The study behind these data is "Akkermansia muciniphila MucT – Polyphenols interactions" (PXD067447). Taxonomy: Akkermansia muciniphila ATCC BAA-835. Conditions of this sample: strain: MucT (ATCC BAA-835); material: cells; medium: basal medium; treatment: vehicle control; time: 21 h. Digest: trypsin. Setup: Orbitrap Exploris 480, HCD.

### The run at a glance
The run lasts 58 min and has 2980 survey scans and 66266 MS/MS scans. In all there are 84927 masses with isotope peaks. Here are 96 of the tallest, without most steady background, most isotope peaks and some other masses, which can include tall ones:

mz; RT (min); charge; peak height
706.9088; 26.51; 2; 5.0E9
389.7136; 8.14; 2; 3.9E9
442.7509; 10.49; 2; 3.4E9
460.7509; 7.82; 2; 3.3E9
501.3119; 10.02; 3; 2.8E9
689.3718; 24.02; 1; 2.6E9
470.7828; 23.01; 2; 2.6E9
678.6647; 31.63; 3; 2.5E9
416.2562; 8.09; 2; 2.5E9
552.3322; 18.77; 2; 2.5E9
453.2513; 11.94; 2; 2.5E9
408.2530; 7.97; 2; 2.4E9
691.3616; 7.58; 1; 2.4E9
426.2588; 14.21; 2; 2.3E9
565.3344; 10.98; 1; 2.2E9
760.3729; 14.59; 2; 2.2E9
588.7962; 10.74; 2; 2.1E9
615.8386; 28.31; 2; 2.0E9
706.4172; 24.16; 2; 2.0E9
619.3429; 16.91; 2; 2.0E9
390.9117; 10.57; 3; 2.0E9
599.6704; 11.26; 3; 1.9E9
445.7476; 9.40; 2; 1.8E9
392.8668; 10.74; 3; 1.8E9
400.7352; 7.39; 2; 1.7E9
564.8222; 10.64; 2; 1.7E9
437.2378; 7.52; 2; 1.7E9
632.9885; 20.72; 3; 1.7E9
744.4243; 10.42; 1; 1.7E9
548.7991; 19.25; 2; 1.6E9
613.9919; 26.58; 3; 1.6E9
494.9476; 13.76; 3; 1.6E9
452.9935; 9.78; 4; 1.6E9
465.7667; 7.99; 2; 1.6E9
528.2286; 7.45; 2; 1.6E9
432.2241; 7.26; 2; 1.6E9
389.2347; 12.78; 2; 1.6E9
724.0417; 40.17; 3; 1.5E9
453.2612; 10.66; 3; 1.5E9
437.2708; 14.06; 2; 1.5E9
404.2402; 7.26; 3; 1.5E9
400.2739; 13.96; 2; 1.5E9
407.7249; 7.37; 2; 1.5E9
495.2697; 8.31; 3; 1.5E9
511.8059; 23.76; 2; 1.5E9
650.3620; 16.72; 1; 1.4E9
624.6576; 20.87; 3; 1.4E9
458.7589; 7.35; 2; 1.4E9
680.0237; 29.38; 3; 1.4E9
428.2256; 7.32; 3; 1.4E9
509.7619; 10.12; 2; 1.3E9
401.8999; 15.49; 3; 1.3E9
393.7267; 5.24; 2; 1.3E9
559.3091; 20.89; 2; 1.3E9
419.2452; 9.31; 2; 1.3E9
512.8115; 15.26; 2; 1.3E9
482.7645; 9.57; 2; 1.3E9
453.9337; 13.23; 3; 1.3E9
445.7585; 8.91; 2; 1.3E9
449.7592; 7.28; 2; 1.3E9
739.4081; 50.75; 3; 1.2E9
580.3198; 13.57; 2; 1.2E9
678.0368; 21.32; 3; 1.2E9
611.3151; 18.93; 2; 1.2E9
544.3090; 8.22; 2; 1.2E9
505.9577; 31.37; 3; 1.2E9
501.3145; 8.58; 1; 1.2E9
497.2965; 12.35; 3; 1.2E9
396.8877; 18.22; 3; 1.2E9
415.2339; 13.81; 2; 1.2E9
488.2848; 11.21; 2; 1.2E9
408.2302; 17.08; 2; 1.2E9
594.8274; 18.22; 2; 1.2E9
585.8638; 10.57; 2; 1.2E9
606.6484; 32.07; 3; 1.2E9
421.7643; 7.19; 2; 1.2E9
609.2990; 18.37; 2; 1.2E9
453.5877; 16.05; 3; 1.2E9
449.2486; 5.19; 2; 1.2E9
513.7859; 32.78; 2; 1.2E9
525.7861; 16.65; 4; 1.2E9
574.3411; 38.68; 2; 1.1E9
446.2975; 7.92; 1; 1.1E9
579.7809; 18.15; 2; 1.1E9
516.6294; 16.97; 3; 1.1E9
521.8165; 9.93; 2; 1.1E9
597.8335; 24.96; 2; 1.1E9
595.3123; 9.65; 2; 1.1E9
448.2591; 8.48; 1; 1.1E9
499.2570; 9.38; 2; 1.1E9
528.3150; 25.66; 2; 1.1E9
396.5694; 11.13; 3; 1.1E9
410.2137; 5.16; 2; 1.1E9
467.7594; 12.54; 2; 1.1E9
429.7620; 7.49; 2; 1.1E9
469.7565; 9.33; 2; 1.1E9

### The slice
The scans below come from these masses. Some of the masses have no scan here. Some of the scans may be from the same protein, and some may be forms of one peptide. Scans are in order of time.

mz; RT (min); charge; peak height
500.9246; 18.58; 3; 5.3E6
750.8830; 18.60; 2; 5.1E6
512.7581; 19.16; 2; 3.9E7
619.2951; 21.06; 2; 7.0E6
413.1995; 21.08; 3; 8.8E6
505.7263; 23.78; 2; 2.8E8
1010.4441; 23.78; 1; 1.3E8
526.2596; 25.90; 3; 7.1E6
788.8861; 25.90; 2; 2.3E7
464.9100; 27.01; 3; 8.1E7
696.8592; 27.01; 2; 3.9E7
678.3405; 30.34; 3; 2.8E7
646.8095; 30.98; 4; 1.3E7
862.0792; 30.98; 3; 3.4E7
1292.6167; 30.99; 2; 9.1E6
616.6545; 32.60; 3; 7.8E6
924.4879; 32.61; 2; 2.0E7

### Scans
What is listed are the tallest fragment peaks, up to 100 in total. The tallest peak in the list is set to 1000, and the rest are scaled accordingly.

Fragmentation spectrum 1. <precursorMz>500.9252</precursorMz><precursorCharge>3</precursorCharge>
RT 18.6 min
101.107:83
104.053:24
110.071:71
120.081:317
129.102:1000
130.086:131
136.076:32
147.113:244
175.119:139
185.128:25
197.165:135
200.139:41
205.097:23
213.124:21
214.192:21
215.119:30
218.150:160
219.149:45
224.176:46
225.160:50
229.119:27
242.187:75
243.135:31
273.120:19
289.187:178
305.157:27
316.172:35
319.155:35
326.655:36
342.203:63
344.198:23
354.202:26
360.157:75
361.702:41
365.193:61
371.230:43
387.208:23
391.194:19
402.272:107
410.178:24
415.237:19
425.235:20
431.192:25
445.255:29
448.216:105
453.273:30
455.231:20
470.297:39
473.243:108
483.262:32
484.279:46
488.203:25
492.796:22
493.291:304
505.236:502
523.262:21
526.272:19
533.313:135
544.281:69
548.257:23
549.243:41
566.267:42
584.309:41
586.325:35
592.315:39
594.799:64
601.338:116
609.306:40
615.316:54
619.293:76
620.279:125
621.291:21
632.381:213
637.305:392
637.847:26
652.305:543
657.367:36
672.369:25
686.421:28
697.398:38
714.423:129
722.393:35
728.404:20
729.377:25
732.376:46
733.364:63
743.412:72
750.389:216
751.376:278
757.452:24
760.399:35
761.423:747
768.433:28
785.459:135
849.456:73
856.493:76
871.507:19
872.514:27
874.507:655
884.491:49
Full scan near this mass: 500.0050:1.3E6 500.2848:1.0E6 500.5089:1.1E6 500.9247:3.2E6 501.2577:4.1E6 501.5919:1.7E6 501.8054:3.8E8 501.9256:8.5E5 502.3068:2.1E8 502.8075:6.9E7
Annotated peaks:
110.071  immonium H
120.081  immonium F
175.119  y1
200.139  a2
273.120  y2-17
319.155  b6^2
326.655  y6^2
365.193  b3
391.194  y3
410.178  internal-HSNA
425.235  b8^2
431.192  y4-17
448.216  y4
505.236  y5
548.257  b5-18
549.243  b5-17
566.267  b5
609.306  a6
619.293  b6-18
620.279  b6-17
637.305  b6
652.305  y6
722.393  a7
732.376  b7-18
733.364  b7-17
750.389  b7
751.376  y7
849.456  b8
Peptide candidates:
#1 QVHSNAIVFGGTDR | 0.99
Likely interfering peptide: KLEVMIAAK, charge 2, m/z 501.81; its peaks: y1 147.113, y2 218.150, b2 242.187, y3 289.187, b3 371.230, y4 402.272, b4 470.297, y5 533.313, b5 601.338, y6 632.381, b6 714.423, y7 761.423, b7 785.459, b8 856.493, y8 874.507

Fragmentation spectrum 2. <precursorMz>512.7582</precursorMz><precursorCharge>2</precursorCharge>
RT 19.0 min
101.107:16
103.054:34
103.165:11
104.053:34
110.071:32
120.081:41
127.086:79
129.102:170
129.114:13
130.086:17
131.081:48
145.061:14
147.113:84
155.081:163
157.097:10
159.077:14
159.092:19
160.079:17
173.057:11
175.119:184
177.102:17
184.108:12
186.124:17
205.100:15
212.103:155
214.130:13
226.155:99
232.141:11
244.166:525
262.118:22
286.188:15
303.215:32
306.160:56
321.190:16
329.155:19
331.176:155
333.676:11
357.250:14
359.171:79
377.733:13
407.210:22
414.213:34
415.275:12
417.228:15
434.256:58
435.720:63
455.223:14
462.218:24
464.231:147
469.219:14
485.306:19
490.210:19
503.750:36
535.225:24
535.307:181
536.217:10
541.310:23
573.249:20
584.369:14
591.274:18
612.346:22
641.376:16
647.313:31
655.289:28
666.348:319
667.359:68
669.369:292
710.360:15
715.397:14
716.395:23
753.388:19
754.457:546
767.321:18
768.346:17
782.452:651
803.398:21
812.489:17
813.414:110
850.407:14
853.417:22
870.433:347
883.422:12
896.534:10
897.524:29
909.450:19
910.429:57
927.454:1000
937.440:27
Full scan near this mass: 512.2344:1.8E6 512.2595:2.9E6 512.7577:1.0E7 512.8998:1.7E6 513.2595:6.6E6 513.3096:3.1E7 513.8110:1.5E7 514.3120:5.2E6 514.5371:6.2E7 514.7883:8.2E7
Annotated peaks:
101.107  immonium K
104.053  immonium M
120.081  immonium F
127.086  a2
129.114  immonium R
155.081  b2
175.119  y1
184.108  a3
212.103  b3
262.118  internal-GGF
286.188  y2-17
303.215  y2
331.176  a4
333.676  y5^2
359.171  b4
407.210  y6^2
417.228  y3-17
434.256  y3
435.720  y7^2
455.223  y8-18^2
462.218  a5
464.231  y8^2
490.210  b5
503.750  precursor-18^2
535.307  y4
573.249  b6-18
666.348  y5
813.414  y6
870.433  y7
909.450  y8-18
910.429  y8-17
927.454  y8
Peptide candidates:
#1 PGGFMTMKR | 0.99

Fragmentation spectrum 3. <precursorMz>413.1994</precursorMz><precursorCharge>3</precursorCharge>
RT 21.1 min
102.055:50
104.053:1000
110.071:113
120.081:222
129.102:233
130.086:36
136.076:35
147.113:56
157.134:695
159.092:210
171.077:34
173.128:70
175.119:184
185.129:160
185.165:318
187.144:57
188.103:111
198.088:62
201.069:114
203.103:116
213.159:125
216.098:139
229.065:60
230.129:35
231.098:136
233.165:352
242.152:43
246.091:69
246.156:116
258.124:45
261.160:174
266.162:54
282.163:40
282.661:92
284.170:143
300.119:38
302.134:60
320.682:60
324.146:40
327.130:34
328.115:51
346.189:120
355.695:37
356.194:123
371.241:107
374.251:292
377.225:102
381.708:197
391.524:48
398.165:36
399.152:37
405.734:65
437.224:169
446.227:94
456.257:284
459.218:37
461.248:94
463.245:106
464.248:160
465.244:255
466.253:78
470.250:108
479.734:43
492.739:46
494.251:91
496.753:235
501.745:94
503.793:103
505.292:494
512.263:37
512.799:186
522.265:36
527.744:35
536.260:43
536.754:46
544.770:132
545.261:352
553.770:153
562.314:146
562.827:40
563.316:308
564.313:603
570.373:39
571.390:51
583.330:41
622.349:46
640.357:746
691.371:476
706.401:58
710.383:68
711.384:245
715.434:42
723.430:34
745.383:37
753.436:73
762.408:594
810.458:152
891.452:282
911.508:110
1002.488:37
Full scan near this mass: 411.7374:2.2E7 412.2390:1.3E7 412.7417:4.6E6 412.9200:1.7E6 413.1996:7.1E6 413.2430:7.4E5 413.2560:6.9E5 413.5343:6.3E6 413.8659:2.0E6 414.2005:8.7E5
Annotated peaks:
102.055  immonium E
104.053  immonium M
159.092  immonium W
175.119  y1
229.065  b2-17
246.091  b2
246.156  y2
302.134  internal-TEA
346.189  y5^2
374.251  y3
381.708  y6^2
437.224  y7-18^2
446.227  y7^2
496.753  y8^2
505.292  y4
544.770  y9-18^2
545.261  y9-17^2
553.770  y9^2
691.371  y5
745.383  y6-17
762.408  y6
891.452  y7
Peptide candidates:
#1 MNTEAWMKAR | 0.99

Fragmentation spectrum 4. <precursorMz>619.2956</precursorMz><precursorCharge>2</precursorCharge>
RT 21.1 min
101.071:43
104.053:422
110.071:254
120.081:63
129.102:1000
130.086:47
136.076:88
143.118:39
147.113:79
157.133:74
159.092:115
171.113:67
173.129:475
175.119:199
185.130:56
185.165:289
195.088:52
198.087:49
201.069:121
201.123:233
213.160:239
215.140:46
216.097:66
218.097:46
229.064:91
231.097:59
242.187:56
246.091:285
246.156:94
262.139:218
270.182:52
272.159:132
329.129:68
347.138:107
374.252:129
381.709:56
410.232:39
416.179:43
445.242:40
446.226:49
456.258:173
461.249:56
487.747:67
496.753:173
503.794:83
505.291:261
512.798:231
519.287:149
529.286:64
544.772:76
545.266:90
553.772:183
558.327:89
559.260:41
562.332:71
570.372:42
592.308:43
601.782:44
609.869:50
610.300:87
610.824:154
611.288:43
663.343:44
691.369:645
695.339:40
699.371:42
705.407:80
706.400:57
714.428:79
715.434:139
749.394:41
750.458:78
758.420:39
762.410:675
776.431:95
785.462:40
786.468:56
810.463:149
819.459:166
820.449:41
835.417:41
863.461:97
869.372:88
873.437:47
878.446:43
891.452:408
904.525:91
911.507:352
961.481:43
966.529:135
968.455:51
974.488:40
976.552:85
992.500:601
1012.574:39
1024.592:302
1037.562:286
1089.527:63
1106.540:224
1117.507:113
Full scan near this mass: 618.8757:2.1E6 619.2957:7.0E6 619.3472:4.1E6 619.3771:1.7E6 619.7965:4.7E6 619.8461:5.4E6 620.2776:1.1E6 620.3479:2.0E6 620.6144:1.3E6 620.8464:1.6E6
The same neutral mass as scan 3, in a different charge state and at about the same time. The peaks in common include scan 3's y4, y5, y6, y6^2, y7, y7^2, y8^2 and y9^2.
Annotated peaks:
104.053  immonium M
159.092  immonium W
175.119  y1
218.097  a2
229.064  b2-17
246.091  b2
246.156  y2
329.129  b3-18
347.138  b3
374.252  y3
381.709  y6^2
416.179  internal-NTEA
446.226  y7^2
487.747  y8-18^2
496.753  y8^2
505.291  y4
544.772  y9-18^2
545.266  y9-17^2
553.772  y9^2
691.369  y5
762.410  y6
873.437  y7-18
891.452  y7
974.488  y8-18
992.500  y8
1089.527  y9-17
1106.540  y9
Peptide candidates:
#1 MNTEAWMKAR | 0.99
Likely interfering peptide: TVAFKASSALKD, charge 2, m/z 619.34; its peaks: b2 201.123, y2 262.139, b3 272.159, y8 819.459, b9 863.461, y9 966.529, b10 976.552, y10 1037.562

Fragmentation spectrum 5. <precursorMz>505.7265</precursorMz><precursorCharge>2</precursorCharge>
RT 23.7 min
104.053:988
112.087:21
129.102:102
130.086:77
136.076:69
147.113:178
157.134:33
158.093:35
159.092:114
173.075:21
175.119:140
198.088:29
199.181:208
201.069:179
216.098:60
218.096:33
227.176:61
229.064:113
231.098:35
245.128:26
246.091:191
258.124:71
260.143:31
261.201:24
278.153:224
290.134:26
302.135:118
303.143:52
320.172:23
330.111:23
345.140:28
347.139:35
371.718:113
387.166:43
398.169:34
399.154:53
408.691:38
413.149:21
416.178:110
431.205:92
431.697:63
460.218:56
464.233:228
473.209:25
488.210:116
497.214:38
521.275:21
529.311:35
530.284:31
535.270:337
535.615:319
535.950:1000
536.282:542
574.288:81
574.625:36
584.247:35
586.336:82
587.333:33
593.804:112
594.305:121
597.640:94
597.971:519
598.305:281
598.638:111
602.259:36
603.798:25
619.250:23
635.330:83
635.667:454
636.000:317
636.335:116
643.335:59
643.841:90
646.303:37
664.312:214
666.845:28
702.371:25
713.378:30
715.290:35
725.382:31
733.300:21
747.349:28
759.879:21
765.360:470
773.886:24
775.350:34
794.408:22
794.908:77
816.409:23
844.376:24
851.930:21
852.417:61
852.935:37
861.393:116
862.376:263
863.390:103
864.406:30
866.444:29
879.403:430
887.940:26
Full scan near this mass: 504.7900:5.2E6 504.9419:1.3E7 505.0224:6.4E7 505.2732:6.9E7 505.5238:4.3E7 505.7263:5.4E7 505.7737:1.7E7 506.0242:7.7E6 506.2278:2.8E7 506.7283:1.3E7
Against scan 3, the neutral mass is about 227.14 Da lighter. Shared peaks include that scan's b2. Moved by the same mass: scan 3's y3 to 147.113 (y1 here), y4 to 278.153 (y2 here), y5 to 464.233 (y3 here), y6 to 535.270 (y4 here), y7 to 664.312 (y5 here).
Annotated peaks:
104.053  immonium M
129.102  y1-18
130.086  y1-17
147.113  y1
159.092  immonium W
218.096  a2
229.064  b2-17
246.091  b2
260.143  y2-18
278.153  y2
302.135  internal-TEA
330.111  b3-17
345.140  internal-NTE
347.139  b3
387.166  internal-EAW
416.178  internal-NTEA
431.697  y7-17^2
464.233  y3
497.214  precursor-17^2
535.270  y4
646.303  y5-18
664.312  y5
715.290  b6-18
733.300  b6
747.349  y6-18
765.360  y6
861.393  y7-18
862.376  y7-17
879.403  y7
Peptide candidates:
#1 MNTEAWMK | 0.99

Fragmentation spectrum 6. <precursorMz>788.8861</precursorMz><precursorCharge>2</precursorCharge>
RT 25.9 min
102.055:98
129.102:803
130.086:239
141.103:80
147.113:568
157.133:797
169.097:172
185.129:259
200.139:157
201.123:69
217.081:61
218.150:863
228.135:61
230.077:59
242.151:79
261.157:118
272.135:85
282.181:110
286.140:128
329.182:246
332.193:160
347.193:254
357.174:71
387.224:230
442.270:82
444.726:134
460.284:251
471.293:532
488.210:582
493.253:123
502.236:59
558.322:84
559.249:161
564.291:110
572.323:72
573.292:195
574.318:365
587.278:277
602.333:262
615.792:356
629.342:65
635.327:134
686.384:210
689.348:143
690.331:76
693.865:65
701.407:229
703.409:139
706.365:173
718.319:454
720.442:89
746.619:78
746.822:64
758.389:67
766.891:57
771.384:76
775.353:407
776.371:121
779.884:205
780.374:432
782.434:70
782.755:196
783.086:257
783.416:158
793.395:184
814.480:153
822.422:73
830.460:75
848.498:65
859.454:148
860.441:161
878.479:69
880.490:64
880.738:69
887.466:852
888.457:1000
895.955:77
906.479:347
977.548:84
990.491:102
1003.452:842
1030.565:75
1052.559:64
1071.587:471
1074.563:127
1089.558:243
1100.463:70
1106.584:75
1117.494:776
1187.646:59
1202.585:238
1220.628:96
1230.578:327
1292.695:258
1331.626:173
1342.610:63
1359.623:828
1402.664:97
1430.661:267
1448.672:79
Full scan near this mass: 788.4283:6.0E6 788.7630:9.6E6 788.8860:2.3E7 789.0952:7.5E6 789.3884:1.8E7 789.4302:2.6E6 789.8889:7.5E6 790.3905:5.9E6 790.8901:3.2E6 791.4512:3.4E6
Annotated peaks:
102.055  immonium E
129.102  y1-18
130.086  y1-17
147.113  y1
200.139  y2-18
201.123  y2-17
217.081  internal-DT
218.150  y2
228.135  internal-NL
230.077  internal-DN
272.135  b2
286.140  internal-GLD
329.182  y3-18
347.193  y3
442.270  y4-18
488.210  b4
559.249  b10^2
574.318  y5
587.278  b5
615.792  b11^2
689.348  y6
718.319  b6
779.884  precursor-18^2
780.374  precursor-17^2
859.454  y8
990.491  y9
1003.452  b9
1089.558  y10
1100.463  b10-17
1117.494  b10
1202.585  a11
1230.578  b11
1331.626  a12
1359.623  b12
1402.664  y13-18
1430.661  b13
Peptide candidates:
#1 RDTDVMGLDNLEAK | 0.99
Likely interfering peptide: SLRTDLKSELNEEQFIKANK, charge 3, m/z 788.43; its peaks: y2 261.157, y3 332.193, b6 686.384, y6 720.442, b7 814.480, y7 848.498, y8 977.548, y9 1106.584, y10 1220.628

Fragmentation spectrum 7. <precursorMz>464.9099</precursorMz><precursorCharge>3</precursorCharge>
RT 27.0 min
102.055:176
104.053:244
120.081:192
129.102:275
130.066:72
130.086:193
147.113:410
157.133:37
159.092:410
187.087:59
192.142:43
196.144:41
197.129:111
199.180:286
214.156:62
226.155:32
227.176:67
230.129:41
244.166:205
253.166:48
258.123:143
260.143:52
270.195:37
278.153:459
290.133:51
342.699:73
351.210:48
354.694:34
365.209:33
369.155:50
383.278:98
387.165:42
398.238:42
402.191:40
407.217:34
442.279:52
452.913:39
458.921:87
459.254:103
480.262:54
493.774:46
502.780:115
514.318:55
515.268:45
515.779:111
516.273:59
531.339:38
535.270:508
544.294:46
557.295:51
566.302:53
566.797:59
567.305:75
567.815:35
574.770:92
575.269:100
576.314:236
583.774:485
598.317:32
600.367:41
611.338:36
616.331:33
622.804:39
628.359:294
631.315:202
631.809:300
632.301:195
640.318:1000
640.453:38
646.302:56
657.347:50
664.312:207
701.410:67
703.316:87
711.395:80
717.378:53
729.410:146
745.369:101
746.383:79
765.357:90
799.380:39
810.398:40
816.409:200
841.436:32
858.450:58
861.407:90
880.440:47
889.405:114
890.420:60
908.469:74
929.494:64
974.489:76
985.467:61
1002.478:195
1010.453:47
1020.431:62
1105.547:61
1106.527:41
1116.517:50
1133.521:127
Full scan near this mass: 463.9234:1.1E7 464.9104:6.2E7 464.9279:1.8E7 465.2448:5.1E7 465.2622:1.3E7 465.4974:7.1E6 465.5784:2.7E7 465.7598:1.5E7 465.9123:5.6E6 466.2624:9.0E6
Compared with scan 5, the neutral mass is about 382.27 Da heavier. Recurring here: that scan's y1, y2, y4, y5 and y6. Moved by the same mass: that scan's b2 to 628.359 (b5 here), b3 to 729.410 (b6 here).
Annotated peaks:
102.055  immonium E
104.053  immonium M
129.102  y1-18
130.086  y1-17
147.113  y1
159.092  immonium W
192.142  b3^2
199.180  a2
227.176  b2
230.129  internal-AW-28
258.123  internal-AW
260.143  y2-18
270.195  internal-IR
278.153  y2
365.209  b6^2
369.155  internal-EAW-18
383.278  b3
387.165  internal-EAW
402.191  internal-RMN
514.318  b4
535.270  y4
574.770  y9-18^2
575.269  y9-17^2
583.774  y9^2
600.367  a5
611.338  b5-17
628.359  b5
631.315  y10-18^2
631.809  y10-17^2
640.318  y10^2
646.302  y5-18
664.312  y5
701.410  a6
711.395  b6-18
729.410  b6
765.357  y6
858.450  b7
929.494  b8
1010.453  y8
Peptide candidates:
#1 IIRMNTEAWMK | 0.99

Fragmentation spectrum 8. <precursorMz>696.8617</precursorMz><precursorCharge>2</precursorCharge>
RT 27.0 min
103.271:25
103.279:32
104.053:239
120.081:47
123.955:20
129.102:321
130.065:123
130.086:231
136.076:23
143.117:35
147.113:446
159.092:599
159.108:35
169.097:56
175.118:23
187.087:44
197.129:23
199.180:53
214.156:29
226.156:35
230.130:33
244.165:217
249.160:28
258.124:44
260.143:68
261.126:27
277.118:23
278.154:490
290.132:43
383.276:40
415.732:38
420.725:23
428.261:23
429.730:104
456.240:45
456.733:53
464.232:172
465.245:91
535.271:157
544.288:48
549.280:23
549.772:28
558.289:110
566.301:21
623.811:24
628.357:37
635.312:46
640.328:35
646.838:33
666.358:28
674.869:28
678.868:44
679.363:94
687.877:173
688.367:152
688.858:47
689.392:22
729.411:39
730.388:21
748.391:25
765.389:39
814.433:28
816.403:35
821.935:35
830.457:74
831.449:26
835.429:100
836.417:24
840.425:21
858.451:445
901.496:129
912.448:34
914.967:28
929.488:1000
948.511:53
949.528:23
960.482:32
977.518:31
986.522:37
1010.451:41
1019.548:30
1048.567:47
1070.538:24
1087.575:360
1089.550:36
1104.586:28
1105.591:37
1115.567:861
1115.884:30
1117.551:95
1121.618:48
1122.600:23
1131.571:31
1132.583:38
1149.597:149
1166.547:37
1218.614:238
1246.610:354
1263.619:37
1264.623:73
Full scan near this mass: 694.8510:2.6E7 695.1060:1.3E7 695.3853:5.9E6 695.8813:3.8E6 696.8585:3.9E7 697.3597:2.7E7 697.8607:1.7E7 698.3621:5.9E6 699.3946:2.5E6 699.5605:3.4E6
Same neutral mass as scan 7, in a different charge state and at about the same time. The peaks in common include scan 7's b6, b7, b8, y1, y2, y4, y8 and y10^2.
Annotated peaks:
104.053  immonium M
129.102  y1-18
130.086  y1-17
147.113  y1
159.092  immonium W
199.180  a2
230.130  internal-AW-28
258.124  internal-AW
260.143  y2-18
261.126  y2-17
278.154  y2
383.276  b3
420.725  b7-18^2
429.730  b7^2
456.240  b8-18^2
456.733  b8-17^2
464.232  y3
465.245  b8^2
535.271  y4
549.280  b9-18^2
549.772  b9-17^2
558.289  b9^2
623.811  b10^2
628.357  b5
640.328  y10^2
729.411  b6
830.457  a7
858.451  b7
901.496  a8
929.488  b8
1010.451  y8
1087.575  a9
1115.567  b9
1166.547  y9
1218.614  a10
1246.610  b10
Peptide candidates:
#1 IIRMNTEAWMK | 0.99
Likely interfering peptide: IYPAISLSQSGTR, charge 2, m/z 696.88; its peaks: y1 175.118, y6 635.312, y7 748.391, y8 835.429, y9 948.511, y10 1019.548

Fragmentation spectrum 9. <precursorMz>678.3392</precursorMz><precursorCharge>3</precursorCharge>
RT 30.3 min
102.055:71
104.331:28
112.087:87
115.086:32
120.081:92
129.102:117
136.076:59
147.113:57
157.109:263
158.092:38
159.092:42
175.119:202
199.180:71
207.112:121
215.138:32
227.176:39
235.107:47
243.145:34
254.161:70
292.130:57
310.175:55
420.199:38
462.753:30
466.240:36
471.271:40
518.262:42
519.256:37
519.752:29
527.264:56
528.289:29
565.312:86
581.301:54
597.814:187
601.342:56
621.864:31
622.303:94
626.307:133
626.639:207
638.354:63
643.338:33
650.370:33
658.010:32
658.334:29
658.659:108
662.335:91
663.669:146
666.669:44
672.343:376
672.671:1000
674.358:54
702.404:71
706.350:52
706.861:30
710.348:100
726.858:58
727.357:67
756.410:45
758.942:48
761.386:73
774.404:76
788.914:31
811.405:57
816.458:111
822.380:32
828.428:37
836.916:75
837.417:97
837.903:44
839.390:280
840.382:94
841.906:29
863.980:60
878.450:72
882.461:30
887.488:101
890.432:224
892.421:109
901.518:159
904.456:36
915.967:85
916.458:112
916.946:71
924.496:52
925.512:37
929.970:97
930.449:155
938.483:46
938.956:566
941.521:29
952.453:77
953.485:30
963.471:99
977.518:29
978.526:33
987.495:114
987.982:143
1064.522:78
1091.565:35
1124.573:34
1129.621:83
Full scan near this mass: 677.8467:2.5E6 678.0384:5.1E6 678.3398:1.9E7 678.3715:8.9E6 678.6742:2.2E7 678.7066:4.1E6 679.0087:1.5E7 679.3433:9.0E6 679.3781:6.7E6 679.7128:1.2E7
Annotated peaks:
102.055  immonium E
112.087  immonium R-17
120.081  immonium F
157.109  y1-18
158.092  y1-17
159.092  immonium W
175.119  y1
215.138  internal-LT
254.161  b2
420.199  b7^2
518.262  b9-18^2
527.264  b9^2
581.301  b5
597.814  y9^2
622.303  y4
626.307  y15^3
626.639  y15^3 13C
662.335  y10^2
672.343  precursor-18^3
672.671  precursor-17^3
706.350  b12^2
710.348  b6
726.858  y11^2
727.357  y11^2 13C
761.386  y5-17
836.916  b14^2
837.417  b14^2 13C
839.390  b7
841.906  y13^2
890.432  y14^2
892.421  y6-17
930.449  y15-17^2
938.956  y15^2
963.471  y7-17
1064.522  y8-17
1124.573  b10
Peptide candidates:
#1 RPPTEEELTAMRFNWR | 0.99

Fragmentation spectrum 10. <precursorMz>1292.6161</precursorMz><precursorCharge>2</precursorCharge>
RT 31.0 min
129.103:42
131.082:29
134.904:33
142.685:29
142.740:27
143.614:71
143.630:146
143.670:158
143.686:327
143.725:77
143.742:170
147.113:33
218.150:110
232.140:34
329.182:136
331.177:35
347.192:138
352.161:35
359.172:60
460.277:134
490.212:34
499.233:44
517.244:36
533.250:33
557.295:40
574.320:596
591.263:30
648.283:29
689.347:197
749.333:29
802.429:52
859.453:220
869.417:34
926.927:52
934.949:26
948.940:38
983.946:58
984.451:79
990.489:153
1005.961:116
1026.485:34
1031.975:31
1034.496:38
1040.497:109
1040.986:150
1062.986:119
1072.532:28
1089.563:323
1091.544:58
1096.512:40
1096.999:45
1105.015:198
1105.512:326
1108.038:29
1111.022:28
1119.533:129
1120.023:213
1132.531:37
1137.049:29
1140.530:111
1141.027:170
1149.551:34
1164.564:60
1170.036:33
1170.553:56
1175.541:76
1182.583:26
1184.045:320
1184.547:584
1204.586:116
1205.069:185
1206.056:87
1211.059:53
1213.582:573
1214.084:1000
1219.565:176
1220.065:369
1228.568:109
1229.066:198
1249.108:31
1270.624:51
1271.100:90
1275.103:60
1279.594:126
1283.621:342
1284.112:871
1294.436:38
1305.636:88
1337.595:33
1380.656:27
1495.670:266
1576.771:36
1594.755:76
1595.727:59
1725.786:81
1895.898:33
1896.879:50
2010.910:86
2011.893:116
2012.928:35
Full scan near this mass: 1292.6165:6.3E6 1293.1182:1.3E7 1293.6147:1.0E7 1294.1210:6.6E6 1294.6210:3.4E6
Relative to scan 6, this peptide measures about 1007.46 Da heavier. Shared peaks include that scan's y1, y2, y3, y5, y6, y8, y9 and y10. Shifted by that mass: that scan's b2 to 1279.594 (b12 here), b4 to 1495.670 (b14 here), b5 to 1594.755 (b15 here), b6 to 1725.786 (b16 here), b9 to 2010.910 (b19 here).
Annotated peaks:
129.103  y1-18
131.082  a2
147.113  y1
218.150  y2
329.182  y3-18
347.192  y3
352.161  b5-18
359.172  internal-PGGF
460.277  y4
490.212  internal-PGGFM
499.233  b6-18
517.244  b6
557.295  y5-17
574.320  y5
591.263  internal-PGGFMT
648.283  b7
689.347  y6
749.333  b8
802.429  y7
859.453  y8
990.489  y9
1005.961  b19^2
1034.496  y18^2
1062.986  b20^2
1072.532  y10-17
1089.563  y10
1108.038  y19^2
1111.022  b21-17^2
1119.533  b21^2
1164.564  b11
1175.541  b22-17^2
1184.045  b22^2
1184.547  b22^2 13C
1204.586  y11
1205.069  y22-17^2
1211.059  b23-17^2
1213.582  y22^2
1214.084  y22^2 13C
1219.565  b23^2
1220.065  b23^2 13C
1249.108  y23^2
1279.594  b12
1283.621  precursor-18^2
1284.112  precursor-17^2
1305.636  y12
1380.656  b13
1495.670  b14
1576.771  y14
1594.755  b15
1725.786  b16
1895.898  b18
2010.910  b19
Peptide candidates:
#1 SAPGGFMTMKRDTDVMGLDNLEAK | 0.99

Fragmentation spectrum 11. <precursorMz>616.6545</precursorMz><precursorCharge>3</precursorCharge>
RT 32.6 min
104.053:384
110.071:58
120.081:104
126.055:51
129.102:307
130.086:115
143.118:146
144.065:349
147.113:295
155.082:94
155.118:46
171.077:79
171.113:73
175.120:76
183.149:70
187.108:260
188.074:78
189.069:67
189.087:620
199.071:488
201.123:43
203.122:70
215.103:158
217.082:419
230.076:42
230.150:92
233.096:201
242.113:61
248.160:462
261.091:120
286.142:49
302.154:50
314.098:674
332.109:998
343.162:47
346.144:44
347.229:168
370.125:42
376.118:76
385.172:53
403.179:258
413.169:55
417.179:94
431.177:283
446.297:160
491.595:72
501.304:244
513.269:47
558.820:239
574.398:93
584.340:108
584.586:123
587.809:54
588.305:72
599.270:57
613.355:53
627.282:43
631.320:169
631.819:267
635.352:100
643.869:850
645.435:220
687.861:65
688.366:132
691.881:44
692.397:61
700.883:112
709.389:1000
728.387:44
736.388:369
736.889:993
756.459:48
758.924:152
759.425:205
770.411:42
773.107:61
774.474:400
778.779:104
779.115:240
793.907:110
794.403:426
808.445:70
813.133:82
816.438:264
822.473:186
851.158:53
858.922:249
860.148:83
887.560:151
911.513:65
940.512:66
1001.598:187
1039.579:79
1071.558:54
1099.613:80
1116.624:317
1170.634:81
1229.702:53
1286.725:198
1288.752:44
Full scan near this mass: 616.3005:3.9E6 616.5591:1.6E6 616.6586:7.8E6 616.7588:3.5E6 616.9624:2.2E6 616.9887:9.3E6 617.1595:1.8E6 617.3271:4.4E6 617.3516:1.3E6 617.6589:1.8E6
Annotated peaks:
104.053  immonium M
129.102  y1-18
130.086  y1-17
143.118  internal-GL-28
147.113  y1
171.113  internal-GL
187.108  internal-DV-28
189.069  internal-MG
189.087  a2
199.071  b2-18
201.123  internal-VT
215.103  internal-DV
217.082  b2
230.076  internal-DN
230.150  y2-18
248.160  y2
286.142  internal-GLD
302.154  internal-MGL
314.098  b3-18
332.109  b3
343.162  internal-LDN
346.144  internal-DVM
347.229  y3
403.179  a4
413.169  b4-18
417.179  internal-MGLD
431.177  b4
446.297  y4
501.304  y9^2
558.820  y10^2
574.398  y5
635.352  y12-17^2
643.869  y12^2
645.435  y6
700.883  y13-17^2
709.389  y13^2
756.459  y7-18
758.924  y14^2
759.425  y14^2 13C
774.474  y7
816.438  y15^2
887.560  y8
1001.598  y9
1116.624  y10
1229.702  y11
1286.725  y12
Peptide candidates:
#1 DTDVMGLDNLEAKVVTK | 0.99

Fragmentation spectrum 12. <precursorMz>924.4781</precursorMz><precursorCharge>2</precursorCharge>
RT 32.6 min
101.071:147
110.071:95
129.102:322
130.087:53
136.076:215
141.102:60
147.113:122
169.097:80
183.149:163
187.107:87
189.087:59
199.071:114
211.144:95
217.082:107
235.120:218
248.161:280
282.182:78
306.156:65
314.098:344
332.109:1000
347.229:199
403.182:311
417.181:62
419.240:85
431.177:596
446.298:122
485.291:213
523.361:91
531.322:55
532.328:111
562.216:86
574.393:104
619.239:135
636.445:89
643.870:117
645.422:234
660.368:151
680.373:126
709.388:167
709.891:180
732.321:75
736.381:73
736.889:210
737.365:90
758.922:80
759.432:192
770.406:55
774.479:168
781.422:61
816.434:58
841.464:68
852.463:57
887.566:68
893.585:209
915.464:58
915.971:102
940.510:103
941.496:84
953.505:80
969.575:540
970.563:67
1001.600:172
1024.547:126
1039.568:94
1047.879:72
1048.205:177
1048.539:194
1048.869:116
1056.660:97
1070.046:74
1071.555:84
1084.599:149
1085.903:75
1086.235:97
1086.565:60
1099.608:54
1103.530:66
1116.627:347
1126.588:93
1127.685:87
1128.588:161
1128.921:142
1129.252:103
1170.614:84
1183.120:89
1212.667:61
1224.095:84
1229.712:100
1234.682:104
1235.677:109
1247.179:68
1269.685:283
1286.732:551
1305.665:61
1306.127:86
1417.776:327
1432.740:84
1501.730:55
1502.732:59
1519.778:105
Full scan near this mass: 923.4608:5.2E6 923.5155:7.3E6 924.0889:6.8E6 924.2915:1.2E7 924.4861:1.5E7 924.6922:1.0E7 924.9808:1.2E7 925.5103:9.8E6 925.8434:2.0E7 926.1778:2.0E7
The same neutral mass as scan 11, at another charge and at about the same time. Recurring here: that scan's y9, y10, y11, y12, y12^2, y13^2, y14^2 and y15^2.
Annotated peaks:
129.102  y1-18
130.087  y1-17
147.113  y1
189.087  a2
199.071  b2-18
217.082  b2
248.161  y2
314.098  b3-18
332.109  b3
347.229  y3
403.182  a4
417.181  internal-MGLD
431.177  b4
446.298  y4
562.216  b5
574.393  y5
619.239  b6
643.870  y12^2
709.388  y13^2
709.891  y13^2 13C
732.321  b7
758.922  y14^2
774.479  y7
816.434  y15^2
915.464  precursor-18^2
915.971  precursor-18^2 13C
1001.600  y9
1099.608  y10-17
1116.627  y10
1229.712  y11
1286.732  y12
1417.776  y13
1501.730  b14
1502.732  b14 13C
Peptide candidates:
#1 DTDVMGLDNLEAKVVTK | 0.99

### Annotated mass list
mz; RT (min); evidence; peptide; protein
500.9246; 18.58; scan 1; QVHSNAIVFGGTDR; purH
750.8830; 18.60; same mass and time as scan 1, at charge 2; QVHSNAIVFGGTDR; purH
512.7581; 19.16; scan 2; PGGFMTMKR; purH
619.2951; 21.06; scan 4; MNTEAWMKAR; purH
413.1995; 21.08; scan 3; MNTEAWMKAR; purH
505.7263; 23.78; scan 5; MNTEAWMK; purH
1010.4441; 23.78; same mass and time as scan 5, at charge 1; MNTEAWMK; purH
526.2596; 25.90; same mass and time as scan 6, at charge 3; RDTDVMGLDNLEAK; purH
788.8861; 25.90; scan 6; RDTDVMGLDNLEAK; purH
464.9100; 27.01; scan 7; IIRMNTEAWMK; purH
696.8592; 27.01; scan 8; IIRMNTEAWMK; purH
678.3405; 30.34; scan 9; RPPTEEELTAMRFNWR; purH
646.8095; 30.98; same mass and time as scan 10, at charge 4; SAPGGFMTMKRDTDVMGLDNLEAK; purH
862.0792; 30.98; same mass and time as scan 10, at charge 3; SAPGGFMTMKRDTDVMGLDNLEAK; purH
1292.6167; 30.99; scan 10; SAPGGFMTMKRDTDVMGLDNLEAK; purH
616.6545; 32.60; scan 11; DTDVMGLDNLEAKVVTK; purH
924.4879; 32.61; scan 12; DTDVMGLDNLEAKVVTK; purH

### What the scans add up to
- Scans 1, 2, 3, 4, 5, 6, 7, 8, 9, 10, 11 and 12: 9 peptides of Bifunctional purine biosynthesis protein PurH (purH, B2URE6). These scans cover residues 346-358, 365-408 and 412-425 of its 515 residues.